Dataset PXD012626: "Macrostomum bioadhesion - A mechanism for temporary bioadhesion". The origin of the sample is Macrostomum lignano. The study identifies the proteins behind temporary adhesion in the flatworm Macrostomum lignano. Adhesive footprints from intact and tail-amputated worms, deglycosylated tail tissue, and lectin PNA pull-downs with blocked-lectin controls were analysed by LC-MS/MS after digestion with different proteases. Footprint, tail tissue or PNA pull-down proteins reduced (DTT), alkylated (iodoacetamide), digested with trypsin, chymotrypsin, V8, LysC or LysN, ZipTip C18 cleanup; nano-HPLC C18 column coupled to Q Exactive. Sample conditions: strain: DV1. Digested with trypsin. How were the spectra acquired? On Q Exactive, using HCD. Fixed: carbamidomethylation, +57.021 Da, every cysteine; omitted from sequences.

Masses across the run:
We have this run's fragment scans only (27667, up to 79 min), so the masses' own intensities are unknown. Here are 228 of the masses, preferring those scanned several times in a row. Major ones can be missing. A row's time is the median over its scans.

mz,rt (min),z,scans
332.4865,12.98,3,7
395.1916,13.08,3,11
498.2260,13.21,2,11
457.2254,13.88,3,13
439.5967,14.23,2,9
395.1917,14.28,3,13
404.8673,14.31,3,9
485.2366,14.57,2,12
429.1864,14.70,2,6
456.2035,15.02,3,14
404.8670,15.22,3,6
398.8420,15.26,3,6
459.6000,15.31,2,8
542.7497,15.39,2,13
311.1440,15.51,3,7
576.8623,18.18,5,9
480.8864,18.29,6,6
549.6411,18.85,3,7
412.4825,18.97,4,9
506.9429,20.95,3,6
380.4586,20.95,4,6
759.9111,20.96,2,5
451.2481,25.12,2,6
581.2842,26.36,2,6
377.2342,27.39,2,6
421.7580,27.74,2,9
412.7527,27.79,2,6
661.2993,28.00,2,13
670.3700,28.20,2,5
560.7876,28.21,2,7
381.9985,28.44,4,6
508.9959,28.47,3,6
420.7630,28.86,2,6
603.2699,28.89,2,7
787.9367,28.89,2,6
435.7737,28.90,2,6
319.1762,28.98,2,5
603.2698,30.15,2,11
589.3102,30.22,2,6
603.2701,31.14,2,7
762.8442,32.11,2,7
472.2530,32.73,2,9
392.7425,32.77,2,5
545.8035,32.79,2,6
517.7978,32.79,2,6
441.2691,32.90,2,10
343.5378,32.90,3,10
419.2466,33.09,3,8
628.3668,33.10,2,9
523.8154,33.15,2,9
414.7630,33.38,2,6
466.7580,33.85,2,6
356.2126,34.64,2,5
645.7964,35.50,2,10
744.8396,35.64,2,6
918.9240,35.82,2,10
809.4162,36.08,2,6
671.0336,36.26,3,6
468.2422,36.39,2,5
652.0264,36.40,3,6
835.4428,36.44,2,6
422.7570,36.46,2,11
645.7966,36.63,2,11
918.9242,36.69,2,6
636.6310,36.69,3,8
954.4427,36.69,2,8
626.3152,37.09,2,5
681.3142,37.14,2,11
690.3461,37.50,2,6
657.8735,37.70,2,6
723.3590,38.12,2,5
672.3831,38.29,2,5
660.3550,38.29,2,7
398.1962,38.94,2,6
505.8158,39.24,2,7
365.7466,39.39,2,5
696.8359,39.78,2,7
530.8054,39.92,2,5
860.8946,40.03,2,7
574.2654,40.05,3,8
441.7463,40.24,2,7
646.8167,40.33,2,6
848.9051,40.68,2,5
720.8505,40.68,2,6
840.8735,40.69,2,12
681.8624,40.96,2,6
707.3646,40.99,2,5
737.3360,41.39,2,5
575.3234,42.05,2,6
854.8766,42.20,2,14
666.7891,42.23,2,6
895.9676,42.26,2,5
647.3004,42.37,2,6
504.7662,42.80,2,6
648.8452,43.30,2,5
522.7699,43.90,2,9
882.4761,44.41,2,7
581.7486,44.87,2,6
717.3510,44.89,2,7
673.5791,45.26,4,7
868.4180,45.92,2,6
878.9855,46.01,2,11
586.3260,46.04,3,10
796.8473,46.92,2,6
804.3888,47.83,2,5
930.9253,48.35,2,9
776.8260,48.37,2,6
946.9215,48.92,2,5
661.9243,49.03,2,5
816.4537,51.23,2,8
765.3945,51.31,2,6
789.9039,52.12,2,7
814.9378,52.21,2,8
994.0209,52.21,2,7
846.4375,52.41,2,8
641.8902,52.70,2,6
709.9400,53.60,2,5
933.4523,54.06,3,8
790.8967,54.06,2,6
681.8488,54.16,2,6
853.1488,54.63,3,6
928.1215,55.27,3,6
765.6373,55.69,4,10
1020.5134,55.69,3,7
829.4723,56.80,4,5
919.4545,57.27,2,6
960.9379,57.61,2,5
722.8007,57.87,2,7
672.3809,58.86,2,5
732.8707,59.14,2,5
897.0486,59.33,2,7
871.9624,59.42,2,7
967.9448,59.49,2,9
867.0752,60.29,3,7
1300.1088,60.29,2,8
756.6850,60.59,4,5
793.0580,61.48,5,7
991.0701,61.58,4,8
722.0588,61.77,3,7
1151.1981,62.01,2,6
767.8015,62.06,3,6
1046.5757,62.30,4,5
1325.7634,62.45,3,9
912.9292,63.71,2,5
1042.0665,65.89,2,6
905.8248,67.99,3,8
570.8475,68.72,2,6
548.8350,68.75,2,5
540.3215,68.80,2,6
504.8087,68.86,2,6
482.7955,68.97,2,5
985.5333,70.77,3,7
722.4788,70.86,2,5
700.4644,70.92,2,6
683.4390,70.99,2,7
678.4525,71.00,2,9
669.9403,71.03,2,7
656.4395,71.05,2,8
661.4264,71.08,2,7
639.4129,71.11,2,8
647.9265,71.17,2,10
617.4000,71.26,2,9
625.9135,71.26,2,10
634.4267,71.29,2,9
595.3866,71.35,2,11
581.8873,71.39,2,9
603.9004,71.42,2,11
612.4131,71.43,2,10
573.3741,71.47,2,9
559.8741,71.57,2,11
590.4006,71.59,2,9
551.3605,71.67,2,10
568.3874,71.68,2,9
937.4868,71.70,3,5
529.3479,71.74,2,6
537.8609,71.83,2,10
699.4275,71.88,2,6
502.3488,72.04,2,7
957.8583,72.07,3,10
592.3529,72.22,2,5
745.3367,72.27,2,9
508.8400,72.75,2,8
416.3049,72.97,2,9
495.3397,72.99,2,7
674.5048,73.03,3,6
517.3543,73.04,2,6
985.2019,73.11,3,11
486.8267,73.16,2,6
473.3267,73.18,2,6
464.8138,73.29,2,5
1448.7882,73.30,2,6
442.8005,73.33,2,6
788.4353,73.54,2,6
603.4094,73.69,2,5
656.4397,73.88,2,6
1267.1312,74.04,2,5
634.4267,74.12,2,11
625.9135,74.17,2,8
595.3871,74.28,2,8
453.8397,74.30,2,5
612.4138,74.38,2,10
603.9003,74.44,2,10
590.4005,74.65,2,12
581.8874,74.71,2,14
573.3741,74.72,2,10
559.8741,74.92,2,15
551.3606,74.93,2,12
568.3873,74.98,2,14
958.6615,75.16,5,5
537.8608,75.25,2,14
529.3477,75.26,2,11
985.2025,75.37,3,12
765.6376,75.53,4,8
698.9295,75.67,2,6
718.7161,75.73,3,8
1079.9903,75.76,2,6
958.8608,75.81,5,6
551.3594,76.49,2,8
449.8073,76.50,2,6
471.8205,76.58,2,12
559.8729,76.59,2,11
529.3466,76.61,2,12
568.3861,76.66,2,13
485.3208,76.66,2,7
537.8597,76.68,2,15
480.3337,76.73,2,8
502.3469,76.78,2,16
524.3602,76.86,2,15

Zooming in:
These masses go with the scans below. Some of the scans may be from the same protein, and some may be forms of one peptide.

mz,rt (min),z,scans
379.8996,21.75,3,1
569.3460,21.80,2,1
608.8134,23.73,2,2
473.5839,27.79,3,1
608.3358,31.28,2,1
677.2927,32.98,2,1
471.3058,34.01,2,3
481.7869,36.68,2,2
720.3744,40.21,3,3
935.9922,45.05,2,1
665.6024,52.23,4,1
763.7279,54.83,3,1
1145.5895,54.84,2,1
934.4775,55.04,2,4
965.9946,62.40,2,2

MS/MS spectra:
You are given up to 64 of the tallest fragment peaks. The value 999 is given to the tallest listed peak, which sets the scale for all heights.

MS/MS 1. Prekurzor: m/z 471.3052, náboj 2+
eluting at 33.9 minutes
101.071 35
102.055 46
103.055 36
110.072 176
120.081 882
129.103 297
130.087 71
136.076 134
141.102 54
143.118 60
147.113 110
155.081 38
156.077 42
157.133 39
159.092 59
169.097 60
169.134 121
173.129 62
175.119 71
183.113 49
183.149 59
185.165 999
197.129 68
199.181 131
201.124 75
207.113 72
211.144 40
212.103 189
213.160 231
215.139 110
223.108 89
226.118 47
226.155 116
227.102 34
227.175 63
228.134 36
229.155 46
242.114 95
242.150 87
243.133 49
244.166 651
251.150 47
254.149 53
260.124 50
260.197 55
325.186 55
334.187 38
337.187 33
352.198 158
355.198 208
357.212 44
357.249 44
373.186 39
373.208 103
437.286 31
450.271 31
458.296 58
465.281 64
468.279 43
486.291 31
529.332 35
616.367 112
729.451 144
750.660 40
Best hit: VILSATLPK
Certainty: confident
Identified fragments:
101.071 35 (unknown)
102.055 46 (unknown)
103.055 36 (unknown)
110.072 176 (unknown)
120.081 882 (unknown)
129.103 297 (y(1)-H2O)
130.087 71 (y(1)-NH3)
136.076 134 (unknown)
141.102 54 (unknown)
143.118 60 (unknown)
147.113 110 (y(1))
155.081 38 (unknown)
156.077 42 (unknown)
157.133 39 (unknown)
159.092 59 (unknown)
169.097 60 (unknown)
169.134 121 (unknown)
173.129 62 (unknown)
175.119 71 (unknown)
183.113 49 (unknown)
183.149 59 (unknown)
185.165 999 (a(2))
197.129 68 (unknown)
199.181 131 (unknown)
201.124 75 (unknown)
207.113 72 (unknown)
211.144 40 (unknown)
212.103 189 (unknown)
213.160 231 (b(2))
215.139 110 (unknown)
223.108 89 (unknown)
226.118 47 (unknown)
226.155 116 (y(2)-H2O)
227.102 34 (unknown)
227.175 63 (unknown)
228.134 36 (unknown)
229.155 46 (unknown)
242.114 95 (internal SAT-H2O)
242.150 87 (unknown)
243.133 49 (unknown)
244.166 651 (y(2))
251.150 47 (unknown)
254.149 53 (unknown)
260.124 50 (internal SAT)
260.197 55 (unknown)
325.186 55 (unknown)
334.187 38 (unknown)
337.187 33 (unknown)
352.198 158 (unknown)
355.198 208 (unknown)
357.212 44 (unknown)
357.249 44 (y(3))
373.186 39 (unknown)
373.208 103 (internal LSAT)
437.286 31 (unknown)
450.271 31 (unknown)
458.296 58 (y(4))
465.281 64 (unknown)
468.279 43 (unknown)
486.291 31 (unknown)
529.332 35 (y(5))
616.367 112 (y(6))
729.451 144 (y(7))
750.660 40 (unknown)

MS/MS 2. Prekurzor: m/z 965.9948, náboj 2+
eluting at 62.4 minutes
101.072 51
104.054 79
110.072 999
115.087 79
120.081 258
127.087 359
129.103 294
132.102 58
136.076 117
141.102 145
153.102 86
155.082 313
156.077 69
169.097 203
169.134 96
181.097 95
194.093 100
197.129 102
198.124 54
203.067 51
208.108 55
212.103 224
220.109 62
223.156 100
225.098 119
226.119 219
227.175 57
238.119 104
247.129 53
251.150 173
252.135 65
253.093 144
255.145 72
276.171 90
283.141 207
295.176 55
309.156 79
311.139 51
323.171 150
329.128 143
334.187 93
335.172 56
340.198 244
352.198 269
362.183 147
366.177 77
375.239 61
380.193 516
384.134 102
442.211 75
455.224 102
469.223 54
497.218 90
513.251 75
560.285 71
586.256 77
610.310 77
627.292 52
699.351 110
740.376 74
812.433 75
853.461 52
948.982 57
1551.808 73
Best hit: GPGPAPACLANLLLMDHLA
Certainty: confident
Identified fragments:
101.072 51 (unknown)
104.054 79 (imm. M)
110.072 999 (imm. H)
115.087 79 (unknown)
120.081 258 (unknown)
127.087 359 (a(2))
129.103 294 (unknown)
132.102 58 (unknown)
136.076 117 (unknown)
141.102 145 (internal PA-CO)
153.102 86 (unknown)
155.082 313 (b(2))
156.077 69 (unknown)
169.097 203 (internal PA)
169.134 96 (unknown)
181.097 95 (unknown)
194.093 100 (b(3)-H2O)
197.129 102 (unknown)
198.124 54 (unknown)
203.067 51 (unknown)
208.108 55 (unknown)
212.103 224 (b(3))
220.109 62 (unknown)
223.156 100 (internal HL-CO)
225.098 119 (internal DH-CO)
226.119 219 (internal GPA)
227.175 57 (internal LL)
238.119 104 (unknown)
247.129 53 (unknown)
251.150 173 (internal HL)
252.135 65 (internal PGP)
253.093 144 (internal DH)
255.145 72 (unknown)
276.171 90 (unknown)
283.141 207 (unknown)
295.176 55 (unknown)
309.156 79 (b(4))
311.139 51 (unknown)
323.171 150 (internal PGPA)
329.128 143 (internal PAC)
334.187 93 (unknown)
335.172 56 (unknown)
340.198 244 (y(3))
352.198 269 (a(5))
362.183 147 (b(5)-H2O)
366.177 77 (internal DHL)
375.239 61 (unknown)
380.193 516 (b(5))
384.134 102 (internal MDH)
442.211 75 (internal PACL)
455.224 102 (y(4))
469.223 54 (unknown)
497.218 90 (internal LMDH)
513.251 75 (internal PACLA)
560.285 71 (unknown)
586.256 77 (unknown)
610.310 77 (unknown)
627.292 52 (internal PACLAN)
699.351 110 (y(6))
740.376 74 (unknown)
812.433 75 (y(7))
853.461 52 (unknown)
948.982 57 (unknown)
1551.808 73 (y(14))

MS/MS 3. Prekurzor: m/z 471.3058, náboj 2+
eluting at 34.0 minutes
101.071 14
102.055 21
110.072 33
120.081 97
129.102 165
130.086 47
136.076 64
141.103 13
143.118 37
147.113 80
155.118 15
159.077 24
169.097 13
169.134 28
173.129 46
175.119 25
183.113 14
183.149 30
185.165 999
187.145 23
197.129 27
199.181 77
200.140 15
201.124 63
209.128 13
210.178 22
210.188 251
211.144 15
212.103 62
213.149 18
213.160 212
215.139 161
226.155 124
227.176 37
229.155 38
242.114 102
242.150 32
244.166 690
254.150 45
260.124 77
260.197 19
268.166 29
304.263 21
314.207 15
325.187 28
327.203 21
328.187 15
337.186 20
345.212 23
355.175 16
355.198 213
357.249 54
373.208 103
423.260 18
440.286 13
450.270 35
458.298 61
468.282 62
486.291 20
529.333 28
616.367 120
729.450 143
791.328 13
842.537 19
The same precursor as scan 1 and at about the same time. Recurring here: scan 1's b(2), y(1), y(2), y(3), y(4), y(5), y(6) and y(7).
Best hit: VILSATLPK
Certainty: confident
Identified fragments:
101.071 14 (unknown)
102.055 21 (unknown)
110.072 33 (unknown)
120.081 97 (unknown)
129.102 165 (y(1)-H2O)
130.086 47 (y(1)-NH3)
136.076 64 (unknown)
141.103 13 (unknown)
143.118 37 (unknown)
147.113 80 (y(1))
155.118 15 (unknown)
159.077 24 (internal SA)
169.097 13 (unknown)
169.134 28 (unknown)
173.129 46 (internal LS-CO)
175.119 25 (unknown)
183.113 14 (internal LS-H2O)
183.149 30 (internal LP-CO)
185.165 999 (a(2))
187.145 23 (internal TL-CO)
197.129 27 (internal TL-H2O)
199.181 77 (internal IL-CO)
200.140 15 (unknown)
201.124 63 (internal LS)
209.128 13 (unknown)
210.178 22 (unknown)
210.188 251 (unknown)
211.144 15 (internal LP)
212.103 62 (unknown)
213.149 18 (unknown)
213.160 212 (b(2))
215.139 161 (internal TL)
226.155 124 (y(2)-H2O)
227.176 37 (internal IL)
229.155 38 (unknown)
242.114 102 (internal SAT-H2O)
242.150 32 (unknown)
244.166 690 (y(2))
254.150 45 (unknown)
260.124 77 (internal SAT)
260.197 19 (unknown)
268.166 29 (unknown)
304.263 21 (unknown)
314.207 15 (internal ILS)
325.187 28 (unknown)
327.203 21 (unknown)
328.187 15 (unknown)
337.186 20 (unknown)
345.212 23 (unknown)
355.175 16 (unknown)
355.198 213 (unknown)
357.249 54 (y(3))
373.208 103 (internal LSAT)
423.260 18 (unknown)
440.286 13 (y(4)-H2O)
450.270 35 (unknown)
458.298 61 (y(4))
468.282 62 (unknown)
486.291 20 (unknown)
529.333 28 (y(5))
616.367 120 (y(6))
729.450 143 (y(7))
791.328 13 (unknown)
842.537 19 (y(8))

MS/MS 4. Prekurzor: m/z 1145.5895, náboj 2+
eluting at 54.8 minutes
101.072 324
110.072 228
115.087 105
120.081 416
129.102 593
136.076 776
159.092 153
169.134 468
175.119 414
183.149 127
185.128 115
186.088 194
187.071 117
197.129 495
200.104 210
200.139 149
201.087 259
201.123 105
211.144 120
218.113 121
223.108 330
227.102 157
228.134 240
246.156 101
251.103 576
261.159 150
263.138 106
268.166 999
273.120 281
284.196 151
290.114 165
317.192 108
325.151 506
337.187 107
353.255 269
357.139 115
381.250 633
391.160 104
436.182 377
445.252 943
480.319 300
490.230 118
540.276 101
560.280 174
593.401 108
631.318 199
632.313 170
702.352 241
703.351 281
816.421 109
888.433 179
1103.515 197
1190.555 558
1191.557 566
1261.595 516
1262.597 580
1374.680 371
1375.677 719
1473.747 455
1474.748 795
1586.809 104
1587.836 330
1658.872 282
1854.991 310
Best hit: YSGQPVAIVLASSQWAADQAAR with an M+1 precursor
Certainty: confident
Identified fragments:
101.072 324 (imm. Q)
110.072 228 (unknown)
115.087 105 (unknown)
120.081 416 (unknown)
129.102 593 (unknown)
136.076 776 (imm. Y)
159.092 153 (imm. W)
169.134 468 (internal PV-CO)
175.119 414 (y(1))
183.149 127 (unknown)
185.128 115 (internal AI)
186.088 194 (internal GQ)
187.071 117 (internal AD)
197.129 495 (internal PV)
200.104 210 (internal QA)
200.139 149 (unknown)
201.087 259 (unknown)
201.123 105 (unknown)
211.144 120 (unknown)
218.113 121 (unknown)
223.108 330 (a(2))
227.102 157 (unknown)
228.134 240 (unknown)
246.156 101 (y(2))
251.103 576 (b(2))
261.159 150 (unknown)
263.138 106 (unknown)
268.166 999 (internal PVA)
273.120 281 (internal SGQ)
284.196 151 (internal VAI)
290.114 165 (b(3)-H2O)
317.192 108 (y(3))
325.151 506 (unknown)
337.187 107 (unknown)
353.255 269 (unknown)
357.139 115 (unknown)
381.250 633 (internal PVAI)
391.160 104 (unknown)
436.182 377 (b(4))
445.252 943 (y(4))
480.319 300 (internal PVAIV)
490.230 118 (unknown)
540.276 101 (unknown)
560.280 174 (y(5))
593.401 108 (internal PVAIVL)
631.318 199 (y(6))
632.313 170 (b(6))
702.352 241 (y(7))
703.351 281 (b(7))
816.421 109 (b(8))
888.433 179 (y(8))
1103.515 197 (y(10))
1190.555 558 (y(11))
1191.557 566 (y(11) isotope)
1261.595 516 (y(12))
1262.597 580 (y(12) isotope)
1374.680 371 (y(13))
1375.677 719 (y(13) isotope)
1473.747 455 (y(14))
1474.748 795 (y(14) isotope)
1586.809 104 (unknown)
1587.836 330 (b(15))
1658.872 282 (b(16))
1854.991 310 (unknown)

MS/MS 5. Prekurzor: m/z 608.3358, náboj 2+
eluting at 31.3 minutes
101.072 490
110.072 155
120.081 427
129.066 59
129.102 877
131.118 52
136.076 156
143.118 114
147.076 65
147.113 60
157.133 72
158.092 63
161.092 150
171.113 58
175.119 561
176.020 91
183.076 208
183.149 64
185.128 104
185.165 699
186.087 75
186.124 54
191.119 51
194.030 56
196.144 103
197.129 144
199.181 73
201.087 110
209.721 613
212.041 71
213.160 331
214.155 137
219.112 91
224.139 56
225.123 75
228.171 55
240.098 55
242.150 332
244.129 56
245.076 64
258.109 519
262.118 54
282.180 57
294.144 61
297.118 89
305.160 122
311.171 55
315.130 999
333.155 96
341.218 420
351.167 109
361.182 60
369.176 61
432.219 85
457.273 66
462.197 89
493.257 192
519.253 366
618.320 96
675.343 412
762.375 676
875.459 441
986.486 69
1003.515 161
Best hit: VLQLSGVSAADR
Certainty: confident
Identified fragments:
101.072 490 (imm. Q)
110.072 155 (unknown)
120.081 427 (unknown)
129.066 59 (unknown)
129.102 877 (unknown)
131.118 52 (unknown)
136.076 156 (unknown)
143.118 114 (unknown)
147.076 65 (unknown)
147.113 60 (unknown)
157.133 72 (unknown)
158.092 63 (y(1)-NH3)
161.092 150 (unknown)
171.113 58 (unknown)
175.119 561 (y(1))
176.020 91 (unknown)
183.076 208 (unknown)
183.149 64 (unknown)
185.128 104 (unknown)
185.165 699 (a(2))
186.087 75 (unknown)
186.124 54 (unknown)
191.119 51 (unknown)
194.030 56 (unknown)
196.144 103 (unknown)
197.129 144 (unknown)
199.181 73 (unknown)
201.087 110 (unknown)
209.721 613 (unknown)
212.041 71 (unknown)
213.160 331 (b(2))
214.155 137 (unknown)
219.112 91 (unknown)
224.139 56 (unknown)
225.123 75 (unknown)
228.171 55 (unknown)
240.098 55 (unknown)
242.150 332 (unknown)
244.129 56 (internal SGV)
245.076 64 (unknown)
258.109 519 (internal AAD)
262.118 54 (unknown)
282.180 57 (unknown)
294.144 61 (unknown)
297.118 89 (unknown)
305.160 122 (unknown)
311.171 55 (unknown)
315.130 999 (unknown)
333.155 96 (unknown)
341.218 420 (b(3))
351.167 109 (unknown)
361.182 60 (y(3))
369.176 61 (unknown)
432.219 85 (y(4))
457.273 66 (unknown)
462.197 89 (unknown)
493.257 192 (y(10)-H2O²⁺)
519.253 366 (y(5))
618.320 96 (y(6))
675.343 412 (y(7))
762.375 676 (y(8))
875.459 441 (y(9))
986.486 69 (y(10)-NH3)
1003.515 161 (y(10))

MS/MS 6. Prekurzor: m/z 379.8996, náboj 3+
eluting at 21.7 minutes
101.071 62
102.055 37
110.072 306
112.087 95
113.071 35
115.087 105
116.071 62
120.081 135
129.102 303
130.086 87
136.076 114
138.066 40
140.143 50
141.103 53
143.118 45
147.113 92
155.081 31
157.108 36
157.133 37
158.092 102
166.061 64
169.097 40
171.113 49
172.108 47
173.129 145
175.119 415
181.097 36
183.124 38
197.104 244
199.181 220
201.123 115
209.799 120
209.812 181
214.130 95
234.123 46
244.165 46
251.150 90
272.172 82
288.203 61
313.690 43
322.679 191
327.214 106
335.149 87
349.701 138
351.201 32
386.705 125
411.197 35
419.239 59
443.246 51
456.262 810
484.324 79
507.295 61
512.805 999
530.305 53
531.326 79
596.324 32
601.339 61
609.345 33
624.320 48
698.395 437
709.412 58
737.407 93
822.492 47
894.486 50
Best hit: ILGRPANQIR
Certainty: confident
Identified fragments:
101.071 62 (imm. Q)
102.055 37 (unknown)
110.072 306 (unknown)
112.087 95 (imm. R-NH3)
113.071 35 (unknown)
115.087 105 (unknown)
116.071 62 (unknown)
120.081 135 (unknown)
129.102 303 (unknown)
130.086 87 (unknown)
136.076 114 (unknown)
138.066 40 (unknown)
140.143 50 (unknown)
141.103 53 (internal PA-CO)
143.118 45 (internal LG-CO)
147.113 92 (unknown)
155.081 31 (unknown)
157.108 36 (y(1)-H2O)
157.133 37 (unknown)
158.092 102 (y(1)-NH3)
166.061 64 (unknown)
169.097 40 (internal PA)
171.113 49 (internal LG)
172.108 47 (unknown)
173.129 145 (unknown)
175.119 415 (y(1))
181.097 36 (unknown)
183.124 38 (unknown)
197.104 244 (unknown)
199.181 220 (a(2))
201.123 115 (unknown)
209.799 120 (unknown)
209.812 181 (unknown)
214.130 95 (internal GR)
234.123 46 (unknown)
244.165 46 (unknown)
251.150 90 (unknown)
272.172 82 (unknown)
288.203 61 (y(2))
313.690 43 (unknown)
322.679 191 (unknown)
327.214 106 (internal LGR)
335.149 87 (unknown)
349.701 138 (y(6)²⁺)
351.201 32 (unknown)
386.705 125 (unknown)
411.197 35 (internal PANQ)
419.239 59 (y(7)-NH3²⁺)
443.246 51 (unknown)
456.262 810 (y(8)²⁺)
484.324 79 (unknown)
507.295 61 (unknown)
512.805 999 (y(9)²⁺)
530.305 53 (y(4))
531.326 79 (unknown)
596.324 32 (unknown)
601.339 61 (y(5))
609.345 33 (unknown)
624.320 48 (unknown)
698.395 437 (y(6))
709.412 58 (unknown)
737.407 93 (unknown)
822.492 47 (unknown)
894.486 50 (y(8)-NH3)

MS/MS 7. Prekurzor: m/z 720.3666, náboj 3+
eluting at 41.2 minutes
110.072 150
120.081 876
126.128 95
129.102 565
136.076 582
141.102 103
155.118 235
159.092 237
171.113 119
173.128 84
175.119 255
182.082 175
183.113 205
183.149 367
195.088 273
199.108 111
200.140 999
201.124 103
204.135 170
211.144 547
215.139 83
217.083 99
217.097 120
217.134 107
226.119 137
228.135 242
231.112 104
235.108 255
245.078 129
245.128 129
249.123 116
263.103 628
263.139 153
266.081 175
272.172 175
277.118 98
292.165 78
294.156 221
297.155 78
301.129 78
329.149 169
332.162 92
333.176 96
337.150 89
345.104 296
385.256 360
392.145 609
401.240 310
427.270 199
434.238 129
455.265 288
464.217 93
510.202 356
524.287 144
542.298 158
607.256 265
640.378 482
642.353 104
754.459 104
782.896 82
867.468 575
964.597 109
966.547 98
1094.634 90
Best hit: NLTDGTWNYKVPQAADIPR
Certainty: probable
Identified fragments:
110.072 150 (unknown)
120.081 876 (unknown)
126.128 95 (unknown)
129.102 565 (unknown)
136.076 582 (imm. Y)
141.102 103 (unknown)
155.118 235 (unknown)
159.092 237 (imm. W)
171.113 119 (unknown)
173.128 84 (unknown)
175.119 255 (y(1))
182.082 175 (unknown)
183.113 205 (unknown)
183.149 367 (unknown)
195.088 273 (unknown)
199.108 111 (unknown)
200.140 999 (a(2))
201.124 103 (unknown)
204.135 170 (unknown)
211.144 547 (unknown)
215.139 83 (unknown)
217.083 99 (unknown)
217.097 120 (unknown)
217.134 107 (unknown)
226.119 137 (unknown)
228.135 242 (b(2))
231.112 104 (unknown)
235.108 255 (unknown)
245.078 129 (unknown)
245.128 129 (unknown)
249.123 116 (unknown)
263.103 628 (unknown)
263.139 153 (unknown)
266.081 175 (unknown)
272.172 175 (y(2))
277.118 98 (unknown)
292.165 78 (unknown)
294.156 221 (unknown)
297.155 78 (internal PQA)
301.129 78 (unknown)
329.149 169 (unknown)
332.162 92 (unknown)
333.176 96 (unknown)
337.150 89 (unknown)
345.104 296 (unknown)
385.256 360 (y(3))
392.145 609 (unknown)
401.240 310 (unknown)
427.270 199 (unknown)
434.238 129 (y(8)²⁺)
455.265 288 (unknown)
464.217 93 (unknown)
510.202 356 (unknown)
524.287 144 (unknown)
542.298 158 (unknown)
607.256 265 (unknown)
640.378 482 (unknown)
642.353 104 (y(6))
754.459 104 (unknown)
782.896 82 (unknown)
867.468 575 (y(8))
964.597 109 (unknown)
966.547 98 (y(9))
1094.634 90 (y(10))

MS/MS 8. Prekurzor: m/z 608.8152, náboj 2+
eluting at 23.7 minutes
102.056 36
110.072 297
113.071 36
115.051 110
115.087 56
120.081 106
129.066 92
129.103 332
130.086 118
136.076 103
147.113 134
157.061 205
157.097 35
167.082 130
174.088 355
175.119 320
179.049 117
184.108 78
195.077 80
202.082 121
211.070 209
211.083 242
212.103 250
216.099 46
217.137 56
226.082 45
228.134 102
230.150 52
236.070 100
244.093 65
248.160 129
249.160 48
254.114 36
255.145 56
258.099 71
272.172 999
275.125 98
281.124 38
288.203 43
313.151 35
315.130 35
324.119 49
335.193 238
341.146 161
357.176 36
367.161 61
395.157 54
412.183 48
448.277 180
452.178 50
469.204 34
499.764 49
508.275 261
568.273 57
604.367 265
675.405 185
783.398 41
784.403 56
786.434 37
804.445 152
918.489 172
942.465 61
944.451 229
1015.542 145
Best hit: NSPNEAGVLSTK
Certainty: probable
Identified fragments:
102.056 36 (imm. E)
110.072 297 (unknown)
113.071 36 (unknown)
115.051 110 (unknown)
115.087 56 (unknown)
120.081 106 (unknown)
129.066 92 (unknown)
129.103 332 (y(1)-H2O)
130.086 118 (y(1)-NH3)
136.076 103 (unknown)
147.113 134 (y(1))
157.061 205 (unknown)
157.097 35 (unknown)
167.082 130 (unknown)
174.088 355 (a(2))
175.119 320 (unknown)
179.049 117 (unknown)
184.108 78 (unknown)
195.077 80 (unknown)
202.082 121 (b(2))
211.070 209 (unknown)
211.083 242 (unknown)
212.103 250 (unknown)
216.099 46 (unknown)
217.137 56 (unknown)
226.082 45 (unknown)
228.134 102 (internal AGV)
230.150 52 (y(2)-H2O)
236.070 100 (unknown)
244.093 65 (unknown)
248.160 129 (y(2))
249.160 48 (unknown)
254.114 36 (unknown)
255.145 56 (unknown)
258.099 71 (unknown)
272.172 999 (unknown)
275.125 98 (unknown)
281.124 38 (b(3)-H2O)
288.203 43 (unknown)
313.151 35 (unknown)
315.130 35 (internal NEA)
324.119 49 (unknown)
335.193 238 (y(3))
341.146 161 (internal PNE)
357.176 36 (internal EAGV)
367.161 61 (unknown)
395.157 54 (unknown)
412.183 48 (internal PNEA)
448.277 180 (y(4))
452.178 50 (unknown)
469.204 34 (internal PNEAG)
499.764 49 (y(10)-NH3²⁺)
508.275 261 (y(10)²⁺)
568.273 57 (internal PNEAGV)
604.367 265 (y(6))
675.405 185 (y(7))
783.398 41 (unknown)
784.403 56 (unknown)
786.434 37 (y(8)-H2O)
804.445 152 (y(8))
918.489 172 (y(9))
942.465 61 (unknown)
944.451 229 (unknown)
1015.542 145 (y(10))

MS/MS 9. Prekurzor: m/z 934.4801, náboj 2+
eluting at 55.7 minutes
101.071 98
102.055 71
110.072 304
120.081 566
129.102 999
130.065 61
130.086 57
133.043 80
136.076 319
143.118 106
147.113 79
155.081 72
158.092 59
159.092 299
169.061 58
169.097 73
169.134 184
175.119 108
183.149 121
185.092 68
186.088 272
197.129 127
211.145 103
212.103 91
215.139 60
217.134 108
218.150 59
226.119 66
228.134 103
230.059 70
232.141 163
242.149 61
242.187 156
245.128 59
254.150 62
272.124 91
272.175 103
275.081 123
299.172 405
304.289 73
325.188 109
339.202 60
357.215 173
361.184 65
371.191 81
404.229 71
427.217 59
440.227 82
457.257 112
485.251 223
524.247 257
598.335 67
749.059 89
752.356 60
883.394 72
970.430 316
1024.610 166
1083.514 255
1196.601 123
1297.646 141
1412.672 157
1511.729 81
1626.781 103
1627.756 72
Best hit: LKDVDTLLSMLDYEGR
Certainty: confident
Identified fragments:
101.071 98 (unknown)
102.055 71 (imm. E)
110.072 304 (unknown)
120.081 566 (unknown)
129.102 999 (unknown)
130.065 61 (unknown)
130.086 57 (unknown)
133.043 80 (unknown)
136.076 319 (imm. Y)
143.118 106 (unknown)
147.113 79 (unknown)
155.081 72 (unknown)
158.092 59 (y(1)-NH3)
159.092 299 (unknown)
169.061 58 (unknown)
169.097 73 (unknown)
169.134 184 (unknown)
175.119 108 (y(1))
183.149 121 (unknown)
185.092 68 (unknown)
186.088 272 (unknown)
197.129 127 (unknown)
211.145 103 (unknown)
212.103 91 (unknown)
215.139 60 (unknown)
217.134 108 (unknown)
218.150 59 (unknown)
226.119 66 (unknown)
228.134 103 (unknown)
230.059 70 (unknown)
232.141 163 (y(2))
242.149 61 (unknown)
242.187 156 (b(2))
245.128 59 (unknown)
254.150 62 (unknown)
272.124 91 (unknown)
272.175 103 (unknown)
275.081 123 (unknown)
299.172 405 (unknown)
304.289 73 (unknown)
325.188 109 (unknown)
339.202 60 (b(3)-H2O)
357.215 173 (b(3))
361.184 65 (y(3))
371.191 81 (unknown)
404.229 71 (unknown)
427.217 59 (unknown)
440.227 82 (unknown)
457.257 112 (unknown)
485.251 223 (unknown)
524.247 257 (y(4))
598.335 67 (unknown)
749.059 89 (unknown)
752.356 60 (y(6))
883.394 72 (y(7))
970.430 316 (y(8))
1024.610 166 (unknown)
1083.514 255 (y(9))
1196.601 123 (y(10))
1297.646 141 (y(11))
1412.672 157 (y(12))
1511.729 81 (y(13))
1626.781 103 (y(14))
1627.756 72 (unknown)

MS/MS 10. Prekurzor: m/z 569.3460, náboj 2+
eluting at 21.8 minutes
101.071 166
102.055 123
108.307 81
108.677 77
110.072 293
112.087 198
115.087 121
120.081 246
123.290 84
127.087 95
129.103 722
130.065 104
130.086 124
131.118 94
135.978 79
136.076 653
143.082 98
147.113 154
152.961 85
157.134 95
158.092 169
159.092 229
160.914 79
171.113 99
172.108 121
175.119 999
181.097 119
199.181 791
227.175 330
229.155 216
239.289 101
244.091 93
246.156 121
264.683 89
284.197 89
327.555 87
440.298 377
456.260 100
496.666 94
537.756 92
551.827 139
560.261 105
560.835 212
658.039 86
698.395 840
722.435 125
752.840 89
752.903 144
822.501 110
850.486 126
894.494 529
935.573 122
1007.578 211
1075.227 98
Same neutral mass as scan 6, in a different charge state and at about the same time. The peaks in common include scan 6's y(1), y(6) and y(8)²⁺.
Best hit: ILGRPANQIR
Certainty: confident
Identified fragments:
101.071 166 (imm. Q)
102.055 123 (unknown)
108.307 81 (unknown)
108.677 77 (unknown)
110.072 293 (unknown)
112.087 198 (imm. R-NH3)
115.087 121 (unknown)
120.081 246 (unknown)
123.290 84 (unknown)
127.087 95 (unknown)
129.103 722 (unknown)
130.065 104 (unknown)
130.086 124 (unknown)
131.118 94 (unknown)
135.978 79 (unknown)
136.076 653 (unknown)
143.082 98 (unknown)
147.113 154 (unknown)
152.961 85 (unknown)
157.134 95 (unknown)
158.092 169 (y(1)-NH3)
159.092 229 (unknown)
160.914 79 (unknown)
171.113 99 (internal LG)
172.108 121 (unknown)
175.119 999 (y(1))
181.097 119 (unknown)
199.181 791 (a(2))
227.175 330 (b(2))
229.155 216 (unknown)
239.289 101 (unknown)
244.091 93 (unknown)
246.156 121 (unknown)
264.683 89 (unknown)
284.197 89 (b(3))
327.555 87 (unknown)
440.298 377 (b(4))
456.260 100 (y(8)²⁺)
496.666 94 (unknown)
537.756 92 (unknown)
551.827 139 (unknown)
560.261 105 (unknown)
560.835 212 (precursor-NH3²⁺)
658.039 86 (unknown)
698.395 840 (y(6))
722.435 125 (b(7))
752.840 89 (unknown)
752.903 144 (unknown)
822.501 110 (unknown)
850.486 126 (b(8))
894.494 529 (y(8)-NH3)
935.573 122 (unknown)
1007.578 211 (y(9)-NH3)
1075.227 98 (unknown)

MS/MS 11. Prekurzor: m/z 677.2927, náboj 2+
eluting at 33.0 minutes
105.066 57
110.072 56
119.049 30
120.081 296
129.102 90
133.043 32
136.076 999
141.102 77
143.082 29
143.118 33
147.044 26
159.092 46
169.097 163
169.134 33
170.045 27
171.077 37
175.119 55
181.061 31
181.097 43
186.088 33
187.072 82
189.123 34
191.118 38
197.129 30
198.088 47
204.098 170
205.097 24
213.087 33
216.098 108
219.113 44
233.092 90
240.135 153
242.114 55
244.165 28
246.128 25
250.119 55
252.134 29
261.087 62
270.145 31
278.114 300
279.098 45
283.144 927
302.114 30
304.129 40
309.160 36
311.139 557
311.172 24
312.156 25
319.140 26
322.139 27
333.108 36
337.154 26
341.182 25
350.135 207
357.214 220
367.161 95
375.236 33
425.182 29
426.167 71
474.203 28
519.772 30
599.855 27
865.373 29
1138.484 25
Best hit: SQCLDMEDLSR
Certainty: probable
Identified fragments:
105.066 57 (unknown)
110.072 56 (unknown)
119.049 30 (unknown)
120.081 296 (unknown)
129.102 90 (unknown)
133.043 32 (imm. C(cam))
136.076 999 (unknown)
141.102 77 (unknown)
143.082 29 (unknown)
143.118 33 (unknown)
147.044 26 (unknown)
159.092 46 (unknown)
169.097 163 (unknown)
169.134 33 (unknown)
170.045 27 (unknown)
171.077 37 (unknown)
175.119 55 (y(1))
181.061 31 (unknown)
181.097 43 (unknown)
186.088 33 (unknown)
187.072 82 (unknown)
189.123 34 (unknown)
191.118 38 (unknown)
197.129 30 (unknown)
198.088 47 (b(2)-H2O)
204.098 170 (unknown)
205.097 24 (unknown)
213.087 33 (unknown)
216.098 108 (b(2))
219.113 44 (unknown)
233.092 90 (unknown)
240.135 153 (unknown)
242.114 55 (unknown)
244.165 28 (unknown)
246.128 25 (unknown)
250.119 55 (unknown)
252.134 29 (unknown)
261.087 62 (unknown)
270.145 31 (unknown)
278.114 300 (unknown)
279.098 45 (unknown)
283.144 927 (unknown)
302.114 30 (unknown)
304.129 40 (unknown)
309.160 36 (unknown)
311.139 557 (unknown)
311.172 24 (unknown)
312.156 25 (unknown)
319.140 26 (unknown)
322.139 27 (unknown)
333.108 36 (unknown)
337.154 26 (unknown)
341.182 25 (unknown)
350.135 207 (unknown)
357.214 220 (unknown)
367.161 95 (y(6)-NH3²⁺)
375.236 33 (y(3))
425.182 29 (unknown)
426.167 71 (unknown)
474.203 28 (unknown)
519.772 30 (unknown)
599.855 27 (unknown)
865.373 29 (y(7))
1138.484 25 (y(9))

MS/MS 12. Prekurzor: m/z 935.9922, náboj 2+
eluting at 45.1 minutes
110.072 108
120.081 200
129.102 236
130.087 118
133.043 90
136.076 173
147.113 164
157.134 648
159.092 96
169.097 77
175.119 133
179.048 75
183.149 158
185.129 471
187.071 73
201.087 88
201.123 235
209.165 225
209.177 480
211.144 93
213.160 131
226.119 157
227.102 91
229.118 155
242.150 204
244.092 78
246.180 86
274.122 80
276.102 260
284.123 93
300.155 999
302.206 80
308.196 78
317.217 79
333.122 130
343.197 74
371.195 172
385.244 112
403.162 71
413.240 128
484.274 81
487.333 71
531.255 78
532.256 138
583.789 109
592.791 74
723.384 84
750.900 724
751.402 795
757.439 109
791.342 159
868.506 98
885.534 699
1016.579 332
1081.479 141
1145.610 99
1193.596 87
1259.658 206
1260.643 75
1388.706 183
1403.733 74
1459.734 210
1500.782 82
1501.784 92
Best hit: AIGEPPICLAATCVTAVK
Certainty: probable
Identified fragments:
110.072 108 (unknown)
120.081 200 (unknown)
129.102 236 (y(1)-H2O)
130.087 118 (y(1)-NH3)
133.043 90 (imm. C(cam))
136.076 173 (unknown)
147.113 164 (y(1))
157.134 648 (a(2))
159.092 96 (unknown)
169.097 77 (unknown)
175.119 133 (unknown)
179.048 75 (unknown)
183.149 158 (unknown)
185.129 471 (b(2))
187.071 73 (unknown)
201.087 88 (unknown)
201.123 235 (unknown)
209.165 225 (unknown)
209.177 480 (unknown)
211.144 93 (unknown)
213.160 131 (unknown)
226.119 157 (unknown)
227.102 91 (unknown)
229.118 155 (unknown)
242.150 204 (b(3))
244.092 78 (unknown)
246.180 86 (y(2))
274.122 80 (unknown)
276.102 260 (unknown)
284.123 93 (internal GEP)
300.155 999 (internal IGE)
302.206 80 (unknown)
308.196 78 (internal PPI)
317.217 79 (y(3))
333.122 130 (internal ATC)
343.197 74 (a(4))
371.195 172 (b(4))
385.244 112 (unknown)
403.162 71 (unknown)
413.240 128 (unknown)
484.274 81 (unknown)
487.333 71 (unknown)
531.255 78 (unknown)
532.256 138 (unknown)
583.789 109 (unknown)
592.791 74 (unknown)
723.384 84 (unknown)
750.900 724 (y(14)²⁺)
751.402 795 (y(14)²⁺ isotope)
757.439 109 (unknown)
791.342 159 (unknown)
868.506 98 (unknown)
885.534 699 (unknown)
1016.579 332 (unknown)
1081.479 141 (unknown)
1145.610 99 (unknown)
1193.596 87 (y(11))
1259.658 206 (unknown)
1260.643 75 (unknown)
1388.706 183 (unknown)
1403.733 74 (y(13))
1459.734 210 (unknown)
1500.782 82 (y(14))
1501.784 92 (y(14) isotope)

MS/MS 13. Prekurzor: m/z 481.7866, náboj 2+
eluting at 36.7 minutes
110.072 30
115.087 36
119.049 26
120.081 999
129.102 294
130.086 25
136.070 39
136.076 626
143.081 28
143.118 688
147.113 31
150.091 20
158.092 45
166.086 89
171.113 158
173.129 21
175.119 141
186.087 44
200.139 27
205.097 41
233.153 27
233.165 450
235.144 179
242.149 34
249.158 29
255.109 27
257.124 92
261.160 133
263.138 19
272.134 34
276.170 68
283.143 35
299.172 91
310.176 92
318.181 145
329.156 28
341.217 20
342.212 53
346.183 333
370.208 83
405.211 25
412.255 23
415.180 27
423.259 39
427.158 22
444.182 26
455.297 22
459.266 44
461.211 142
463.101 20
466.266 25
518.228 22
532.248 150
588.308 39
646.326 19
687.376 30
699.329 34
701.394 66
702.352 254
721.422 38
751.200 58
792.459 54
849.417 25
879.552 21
Best hit: GLAANLLYK
Certainty: probable
Identified fragments:
110.072 30 (unknown)
115.087 36 (unknown)
119.049 26 (unknown)
120.081 999 (unknown)
129.102 294 (y(1)-H2O)
130.086 25 (y(1)-NH3)
136.070 39 (unknown)
136.076 626 (imm. Y)
143.081 28 (unknown)
143.118 688 (a(2))
147.113 31 (y(1))
150.091 20 (unknown)
158.092 45 (unknown)
166.086 89 (unknown)
171.113 158 (b(2))
173.129 21 (unknown)
175.119 141 (unknown)
186.087 44 (unknown)
200.139 27 (unknown)
205.097 41 (unknown)
233.153 27 (unknown)
233.165 450 (unknown)
235.144 179 (unknown)
242.149 34 (b(3))
249.158 29 (unknown)
255.109 27 (unknown)
257.124 92 (internal AAN)
261.160 133 (unknown)
263.138 19 (unknown)
272.134 34 (unknown)
276.170 68 (unknown)
283.143 35 (unknown)
299.172 91 (internal ANL)
310.176 92 (y(2))
318.181 145 (unknown)
329.156 28 (unknown)
341.217 20 (internal NLL)
342.212 53 (unknown)
346.183 333 (unknown)
370.208 83 (internal LAAN)
405.211 25 (unknown)
412.255 23 (internal ANLL)
415.180 27 (unknown)
423.259 39 (y(3))
427.158 22 (unknown)
444.182 26 (unknown)
455.297 22 (unknown)
459.266 44 (unknown)
461.211 142 (unknown)
463.101 20 (unknown)
466.266 25 (unknown)
518.228 22 (unknown)
532.248 150 (unknown)
588.308 39 (unknown)
646.326 19 (unknown)
687.376 30 (unknown)
699.329 34 (unknown)
701.394 66 (unknown)
702.352 254 (unknown)
721.422 38 (y(6))
751.200 58 (unknown)
792.459 54 (y(7))
849.417 25 (unknown)
879.552 21 (unknown)

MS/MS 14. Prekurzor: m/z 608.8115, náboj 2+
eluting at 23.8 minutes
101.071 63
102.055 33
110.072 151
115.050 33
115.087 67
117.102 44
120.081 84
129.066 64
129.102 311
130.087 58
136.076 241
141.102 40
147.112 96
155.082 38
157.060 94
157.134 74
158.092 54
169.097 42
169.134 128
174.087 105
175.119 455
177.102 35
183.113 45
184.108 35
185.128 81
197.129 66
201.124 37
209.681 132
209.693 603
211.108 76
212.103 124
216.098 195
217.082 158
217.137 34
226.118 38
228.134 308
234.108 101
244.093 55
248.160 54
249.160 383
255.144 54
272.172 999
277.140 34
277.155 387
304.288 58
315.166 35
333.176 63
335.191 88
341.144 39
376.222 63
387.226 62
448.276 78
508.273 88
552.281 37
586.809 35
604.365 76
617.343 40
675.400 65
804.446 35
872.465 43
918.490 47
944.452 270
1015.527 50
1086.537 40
Same precursor as scan 8 and at about the same time. The peaks in common include that scan's y(2), y(3), y(4), y(6), y(7), y(8), y(9) and y(10)²⁺.
Best hit: NSPNEAGVLSTK
Certainty: probable
Identified fragments:
101.071 63 (unknown)
102.055 33 (imm. E)
110.072 151 (unknown)
115.050 33 (unknown)
115.087 67 (unknown)
117.102 44 (unknown)
120.081 84 (unknown)
129.066 64 (unknown)
129.102 311 (y(1)-H2O)
130.087 58 (y(1)-NH3)
136.076 241 (unknown)
141.102 40 (unknown)
147.112 96 (y(1))
155.082 38 (unknown)
157.060 94 (unknown)
157.134 74 (unknown)
158.092 54 (unknown)
169.097 42 (unknown)
169.134 128 (unknown)
174.087 105 (a(2))
175.119 455 (unknown)
177.102 35 (unknown)
183.113 45 (unknown)
184.108 35 (unknown)
185.128 81 (unknown)
197.129 66 (unknown)
201.124 37 (unknown)
209.681 132 (unknown)
209.693 603 (unknown)
211.108 76 (unknown)
212.103 124 (unknown)
216.098 195 (unknown)
217.082 158 (unknown)
217.137 34 (unknown)
226.118 38 (unknown)
228.134 308 (unknown)
234.108 101 (unknown)
244.093 55 (unknown)
248.160 54 (y(2))
249.160 383 (unknown)
255.144 54 (unknown)
272.172 999 (unknown)
277.140 34 (unknown)
277.155 387 (unknown)
304.288 58 (unknown)
315.166 35 (unknown)
333.176 63 (unknown)
335.191 88 (y(3))
341.144 39 (unknown)
376.222 63 (unknown)
387.226 62 (unknown)
448.276 78 (y(4))
508.273 88 (y(10)²⁺)
552.281 37 (unknown)
586.809 35 (unknown)
604.365 76 (y(6))
617.343 40 (unknown)
675.400 65 (y(7))
804.446 35 (y(8))
872.465 43 (unknown)
918.490 47 (y(9))
944.452 270 (unknown)
1015.527 50 (unknown)
1086.537 40 (unknown)

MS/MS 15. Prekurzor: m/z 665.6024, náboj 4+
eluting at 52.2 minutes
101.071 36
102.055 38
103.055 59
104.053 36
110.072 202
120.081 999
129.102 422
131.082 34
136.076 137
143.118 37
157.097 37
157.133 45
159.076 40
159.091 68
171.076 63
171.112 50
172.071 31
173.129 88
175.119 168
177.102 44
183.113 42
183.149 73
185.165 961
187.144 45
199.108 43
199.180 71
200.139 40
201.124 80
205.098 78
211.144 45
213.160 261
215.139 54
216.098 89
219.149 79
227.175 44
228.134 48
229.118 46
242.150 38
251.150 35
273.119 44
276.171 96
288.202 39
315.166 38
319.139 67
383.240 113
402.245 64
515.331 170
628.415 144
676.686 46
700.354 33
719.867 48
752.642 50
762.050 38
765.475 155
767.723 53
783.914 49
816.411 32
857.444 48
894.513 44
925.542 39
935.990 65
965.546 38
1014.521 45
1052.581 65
Best hit: LVFGNTSAGVFKEDAASAEHLLNIR
Certainty: confident
Identified fragments:
101.071 36 (unknown)
102.055 38 (imm. E)
103.055 59 (unknown)
104.053 36 (unknown)
110.072 202 (imm. H)
120.081 999 (imm. F)
129.102 422 (internal GV-CO)
131.082 34 (internal SA-CO)
136.076 137 (unknown)
143.118 37 (unknown)
157.097 37 (internal GV)
157.133 45 (unknown)
159.076 40 (internal SA)
159.091 68 (unknown)
171.076 63 (unknown)
171.112 50 (unknown)
172.071 31 (internal GN)
173.129 88 (unknown)
175.119 168 (y(1))
177.102 44 (internal FG-CO)
183.113 42 (unknown)
183.149 73 (unknown)
185.165 961 (a(2))
187.144 45 (unknown)
199.108 43 (unknown)
199.180 71 (internal LL-CO)
200.139 40 (internal LN-CO)
201.124 80 (unknown)
205.098 78 (internal FG)
211.144 45 (unknown)
213.160 261 (b(2))
215.139 54 (unknown)
216.098 89 (internal NT)
219.149 79 (unknown)
227.175 44 (internal LL)
228.134 48 (internal LN)
229.118 46 (unknown)
242.150 38 (unknown)
251.150 35 (internal HL)
273.119 44 (internal GNT)
276.171 96 (internal FK)
288.202 39 (y(2))
315.166 38 (internal SAGV)
319.139 67 (internal FGN)
383.240 113 (y(6)²⁺)
402.245 64 (y(3))
515.331 170 (y(4))
628.415 144 (y(5))
676.686 46 (y(19)³⁺)
700.354 33 (unknown)
719.867 48 (y(13)²⁺)
752.642 50 (unknown)
762.050 38 (unknown)
765.475 155 (y(6))
767.723 53 (unknown)
783.914 49 (y(14)²⁺)
816.411 32 (y(23)³⁺)
857.444 48 (y(15)²⁺)
894.513 44 (y(7))
925.542 39 (unknown)
935.990 65 (unknown)
965.546 38 (y(8))
1014.521 45 (y(19)²⁺)
1052.581 65 (y(9))

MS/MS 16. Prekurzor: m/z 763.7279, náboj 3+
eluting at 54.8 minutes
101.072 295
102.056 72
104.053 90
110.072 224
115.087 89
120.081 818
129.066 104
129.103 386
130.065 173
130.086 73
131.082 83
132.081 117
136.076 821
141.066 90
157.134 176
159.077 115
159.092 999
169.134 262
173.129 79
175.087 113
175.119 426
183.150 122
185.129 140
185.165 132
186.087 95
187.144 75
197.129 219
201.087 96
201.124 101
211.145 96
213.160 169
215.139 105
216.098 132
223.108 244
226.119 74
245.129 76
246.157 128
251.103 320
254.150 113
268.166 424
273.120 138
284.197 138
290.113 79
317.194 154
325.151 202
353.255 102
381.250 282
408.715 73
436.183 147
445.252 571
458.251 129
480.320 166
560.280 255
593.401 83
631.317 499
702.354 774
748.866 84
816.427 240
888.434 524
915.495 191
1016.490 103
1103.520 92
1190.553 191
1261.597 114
Best hit: YSGQPVAIVLASSQWAADQAAR
Certainty: confident
Identified fragments:
101.072 295 (imm. Q)
102.056 72 (unknown)
104.053 90 (unknown)
110.072 224 (unknown)
115.087 89 (unknown)
120.081 818 (unknown)
129.066 104 (unknown)
129.103 386 (unknown)
130.065 173 (unknown)
130.086 73 (unknown)
131.082 83 (internal AS-CO)
132.081 117 (unknown)
136.076 821 (imm. Y)
141.066 90 (internal AS-H2O)
157.134 176 (internal AI-CO)
159.077 115 (internal AS)
159.092 999 (imm. W)
169.134 262 (internal PV-CO)
173.129 79 (unknown)
175.087 113 (unknown)
175.119 426 (y(1))
183.150 122 (unknown)
185.129 140 (internal AI)
185.165 132 (internal IV-CO)
186.087 95 (internal GQ)
187.144 75 (unknown)
197.129 219 (internal PV)
201.087 96 (unknown)
201.124 101 (unknown)
211.145 96 (unknown)
213.160 169 (internal IV)
215.139 105 (unknown)
216.098 132 (internal SQ)
223.108 244 (a(2))
226.119 74 (internal QP)
245.129 76 (unknown)
246.157 128 (y(2))
251.103 320 (b(2))
254.150 113 (unknown)
268.166 424 (internal PVA)
273.120 138 (internal SGQ)
284.197 138 (internal VAI)
290.113 79 (b(3)-H2O)
317.194 154 (y(3))
325.151 202 (unknown)
353.255 102 (unknown)
381.250 282 (internal PVAI)
408.715 73 (unknown)
436.183 147 (b(4))
445.252 571 (y(4))
458.251 129 (unknown)
480.320 166 (internal PVAIV)
560.280 255 (y(5))
593.401 83 (internal PVAIVL)
631.317 499 (y(6))
702.354 774 (y(7))
748.866 84 (unknown)
816.427 240 (b(8))
888.434 524 (y(8))
915.495 191 (b(9))
1016.490 103 (y(9))
1103.520 92 (y(10))
1190.553 191 (y(11))
1261.597 114 (y(12))

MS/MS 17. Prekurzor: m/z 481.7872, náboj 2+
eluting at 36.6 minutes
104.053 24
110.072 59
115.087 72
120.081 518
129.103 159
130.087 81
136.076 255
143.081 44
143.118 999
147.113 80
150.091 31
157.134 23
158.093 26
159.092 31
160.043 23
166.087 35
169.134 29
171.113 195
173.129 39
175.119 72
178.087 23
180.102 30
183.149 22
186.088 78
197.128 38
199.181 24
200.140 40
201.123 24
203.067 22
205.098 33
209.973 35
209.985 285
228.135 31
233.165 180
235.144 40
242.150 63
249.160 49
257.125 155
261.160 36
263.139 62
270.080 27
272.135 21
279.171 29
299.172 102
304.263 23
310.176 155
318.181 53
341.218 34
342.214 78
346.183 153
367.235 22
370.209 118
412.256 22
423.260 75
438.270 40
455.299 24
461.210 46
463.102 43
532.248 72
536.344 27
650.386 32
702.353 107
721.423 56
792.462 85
The same precursor as scan 13 and at about the same time. Shared peaks include that scan's b(2), b(3), y(1), y(2), y(3), y(6) and y(7).
Best hit: GLAANLLYK
Certainty: confident
Identified fragments:
104.053 24 (unknown)
110.072 59 (unknown)
115.087 72 (unknown)
120.081 518 (unknown)
129.103 159 (y(1)-H2O)
130.087 81 (y(1)-NH3)
136.076 255 (imm. Y)
143.081 44 (unknown)
143.118 999 (a(2))
147.113 80 (y(1))
150.091 31 (unknown)
157.134 23 (unknown)
158.093 26 (unknown)
159.092 31 (unknown)
160.043 23 (unknown)
166.087 35 (unknown)
169.134 29 (unknown)
171.113 195 (b(2))
173.129 39 (unknown)
175.119 72 (unknown)
178.087 23 (unknown)
180.102 30 (unknown)
183.149 22 (unknown)
186.088 78 (unknown)
197.128 38 (unknown)
199.181 24 (unknown)
200.140 40 (unknown)
201.123 24 (unknown)
203.067 22 (unknown)
205.098 33 (unknown)
209.973 35 (unknown)
209.985 285 (unknown)
228.135 31 (unknown)
233.165 180 (unknown)
235.144 40 (unknown)
242.150 63 (b(3))
249.160 49 (unknown)
257.125 155 (internal AAN)
261.160 36 (unknown)
263.139 62 (unknown)
270.080 27 (unknown)
272.135 21 (unknown)
279.171 29 (unknown)
299.172 102 (internal ANL)
304.263 23 (unknown)
310.176 155 (y(2))
318.181 53 (unknown)
341.218 34 (internal NLL)
342.214 78 (unknown)
346.183 153 (unknown)
367.235 22 (unknown)
370.209 118 (internal LAAN)
412.256 22 (internal ANLL)
423.260 75 (y(3))
438.270 40 (unknown)
455.299 24 (unknown)
461.210 46 (unknown)
463.102 43 (unknown)
532.248 72 (unknown)
536.344 27 (y(4))
650.386 32 (y(5))
702.353 107 (unknown)
721.423 56 (y(6))
792.462 85 (y(7))

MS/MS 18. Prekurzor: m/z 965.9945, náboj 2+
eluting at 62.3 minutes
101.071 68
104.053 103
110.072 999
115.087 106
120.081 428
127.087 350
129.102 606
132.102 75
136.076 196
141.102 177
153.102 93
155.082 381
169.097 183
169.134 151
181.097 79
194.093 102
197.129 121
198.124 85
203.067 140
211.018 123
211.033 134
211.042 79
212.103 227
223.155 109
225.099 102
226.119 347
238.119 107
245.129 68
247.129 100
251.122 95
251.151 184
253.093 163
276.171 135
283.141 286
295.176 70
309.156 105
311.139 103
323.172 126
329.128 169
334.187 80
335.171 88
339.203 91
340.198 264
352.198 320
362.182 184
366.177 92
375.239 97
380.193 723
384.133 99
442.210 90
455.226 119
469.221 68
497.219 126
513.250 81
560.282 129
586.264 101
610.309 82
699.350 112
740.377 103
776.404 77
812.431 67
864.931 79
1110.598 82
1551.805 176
Same precursor as scan 2 and at about the same time. Shared peaks include that scan's b(3), b(4), b(5), y(3), y(4), y(6), y(7) and y(14).
Best hit: GPGPAPACLANLLLMDHLA
Certainty: confident
Identified fragments:
101.071 68 (unknown)
104.053 103 (imm. M)
110.072 999 (imm. H)
115.087 106 (unknown)
120.081 428 (unknown)
127.087 350 (a(2))
129.102 606 (unknown)
132.102 75 (unknown)
136.076 196 (unknown)
141.102 177 (unknown)
153.102 93 (unknown)
155.082 381 (b(2))
169.097 183 (unknown)
169.134 151 (unknown)
181.097 79 (unknown)
194.093 102 (b(3)-H2O)
197.129 121 (unknown)
198.124 85 (unknown)
203.067 140 (unknown)
211.018 123 (unknown)
211.033 134 (unknown)
211.042 79 (unknown)
212.103 227 (b(3))
223.155 109 (unknown)
225.099 102 (unknown)
226.119 347 (internal GPA)
238.119 107 (unknown)
245.129 68 (unknown)
247.129 100 (unknown)
251.122 95 (unknown)
251.151 184 (unknown)
253.093 163 (unknown)
276.171 135 (unknown)
283.141 286 (unknown)
295.176 70 (unknown)
309.156 105 (b(4))
311.139 103 (unknown)
323.172 126 (internal PGPA)
329.128 169 (internal PAC)
334.187 80 (unknown)
335.171 88 (unknown)
339.203 91 (unknown)
340.198 264 (y(3))
352.198 320 (a(5))
362.182 184 (b(5)-H2O)
366.177 92 (internal DHL)
375.239 97 (unknown)
380.193 723 (b(5))
384.133 99 (internal MDH)
442.210 90 (internal PACL)
455.226 119 (y(4))
469.221 68 (unknown)
497.219 126 (internal LMDH)
513.250 81 (internal PACLA)
560.282 129 (unknown)
586.264 101 (y(5))
610.309 82 (unknown)
699.350 112 (y(6))
740.377 103 (unknown)
776.404 77 (y(14)²⁺)
812.431 67 (y(7))
864.931 79 (b(17)²⁺)
1110.598 82 (y(10))
1551.805 176 (y(14))

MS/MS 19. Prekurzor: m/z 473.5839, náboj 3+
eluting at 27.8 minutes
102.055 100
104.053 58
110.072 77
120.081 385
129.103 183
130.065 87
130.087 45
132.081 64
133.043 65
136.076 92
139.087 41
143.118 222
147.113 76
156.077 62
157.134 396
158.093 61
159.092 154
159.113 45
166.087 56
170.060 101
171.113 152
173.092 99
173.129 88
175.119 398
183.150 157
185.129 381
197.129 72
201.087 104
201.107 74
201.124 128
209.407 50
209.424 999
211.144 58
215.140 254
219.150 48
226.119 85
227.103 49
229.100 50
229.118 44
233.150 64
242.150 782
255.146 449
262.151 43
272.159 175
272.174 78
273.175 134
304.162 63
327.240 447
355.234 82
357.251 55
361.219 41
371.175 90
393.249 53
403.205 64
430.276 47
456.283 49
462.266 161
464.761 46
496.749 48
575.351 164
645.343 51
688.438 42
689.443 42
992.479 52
Best hit: LAEIAEFNKNNR
Certainty: possible
Identified fragments:
102.055 100 (imm. E)
104.053 58 (unknown)
110.072 77 (unknown)
120.081 385 (imm. F)
129.103 183 (unknown)
130.065 87 (unknown)
130.087 45 (unknown)
132.081 64 (unknown)
133.043 65 (unknown)
136.076 92 (unknown)
139.087 41 (unknown)
143.118 222 (unknown)
147.113 76 (unknown)
156.077 62 (unknown)
157.134 396 (a(2))
158.093 61 (y(1)-NH3)
159.092 154 (unknown)
159.113 45 (unknown)
166.087 56 (unknown)
170.060 101 (unknown)
171.113 152 (unknown)
173.092 99 (unknown)
173.129 88 (unknown)
175.119 398 (y(1))
183.150 157 (unknown)
185.129 381 (b(2))
197.129 72 (unknown)
201.087 104 (unknown)
201.107 74 (unknown)
201.124 128 (unknown)
209.407 50 (unknown)
209.424 999 (unknown)
211.144 58 (unknown)
215.140 254 (unknown)
219.150 48 (unknown)
226.119 85 (unknown)
227.103 49 (unknown)
229.100 50 (unknown)
229.118 44 (unknown)
233.150 64 (unknown)
242.150 782 (unknown)
255.146 449 (unknown)
262.151 43 (unknown)
272.159 175 (unknown)
272.174 78 (unknown)
273.175 134 (unknown)
304.162 63 (unknown)
327.240 447 (unknown)
355.234 82 (unknown)
357.251 55 (unknown)
361.219 41 (unknown)
371.175 90 (unknown)
393.249 53 (unknown)
403.205 64 (y(3))
430.276 47 (unknown)
456.283 49 (unknown)
462.266 161 (unknown)
464.761 46 (unknown)
496.749 48 (y(8)²⁺)
575.351 164 (unknown)
645.343 51 (y(5))
688.438 42 (unknown)
689.443 42 (unknown)
992.479 52 (unknown)

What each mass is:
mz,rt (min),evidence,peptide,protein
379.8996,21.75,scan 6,ILGRPANQIR,FAD-binding PCMH-type domain-containing protein (A0A267EG30)
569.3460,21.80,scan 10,ILGRPANQIR,FAD-binding PCMH-type domain-containing protein (A0A267EG30)
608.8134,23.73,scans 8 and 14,NSPNEAGVLSTK,FAD-binding PCMH-type domain-containing protein (A0A267EG30)
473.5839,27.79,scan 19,LAEIAEFNKNNR (uncertain),"FAD-binding PCMH-type domain-containing protein (A0A267EG30), if the peptide is right"
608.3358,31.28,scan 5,VLQLSGVSAADR,FAD-binding PCMH-type domain-containing protein (A0A267EG30)
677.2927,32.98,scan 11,SQCLDMEDLSR,FAD-binding PCMH-type domain-containing protein (A0A267EG30)
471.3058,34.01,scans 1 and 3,VILSATLPK,FAD-binding PCMH-type domain-containing protein (A0A267EG30)
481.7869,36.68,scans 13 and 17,GLAANLLYK,FAD-binding PCMH-type domain-containing protein (A0A267EG30)
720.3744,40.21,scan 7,NLTDGTWNYKVPQAADIPR,FAD-binding PCMH-type domain-containing protein (A0A267EG30)
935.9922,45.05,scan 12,AIGEPPICLAATCVTAVK,a variant or close relative of FAD-binding PCMH-type domain-containing protein (A0A267EG30)
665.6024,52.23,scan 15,LVFGNTSAGVFKEDAASAEHLLNIR,FAD-binding PCMH-type domain-containing protein (A0A267EG30)
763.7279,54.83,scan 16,YSGQPVAIVLASSQWAADQAAR,FAD-binding PCMH-type domain-containing protein (A0A267EG30)
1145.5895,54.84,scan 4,YSGQPVAIVLASSQWAADQAAR with an M+1 precursor,FAD-binding PCMH-type domain-containing protein (A0A267EG30)
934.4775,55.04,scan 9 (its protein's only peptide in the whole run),LKDVDTLLSMLDYEGR,mannose-6-phosphate isomerase (A0A267FGL1) (rests on one peptide)
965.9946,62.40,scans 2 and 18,GPGPAPACLANLLLMDHLA,FAD-binding PCMH-type domain-containing protein (A0A267EG30)

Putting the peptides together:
- Scans 1, 2, 3, 4, 5, 6, 7, 8, 10, 11, 12, 13, 14, 15, 16, 17 and 18: 11 peptides of FAD-binding PCMH-type domain-containing protein (BOX15_Mlig014266g2, A0A267EG30) or of its close relatives. Scan 19 may belong here too.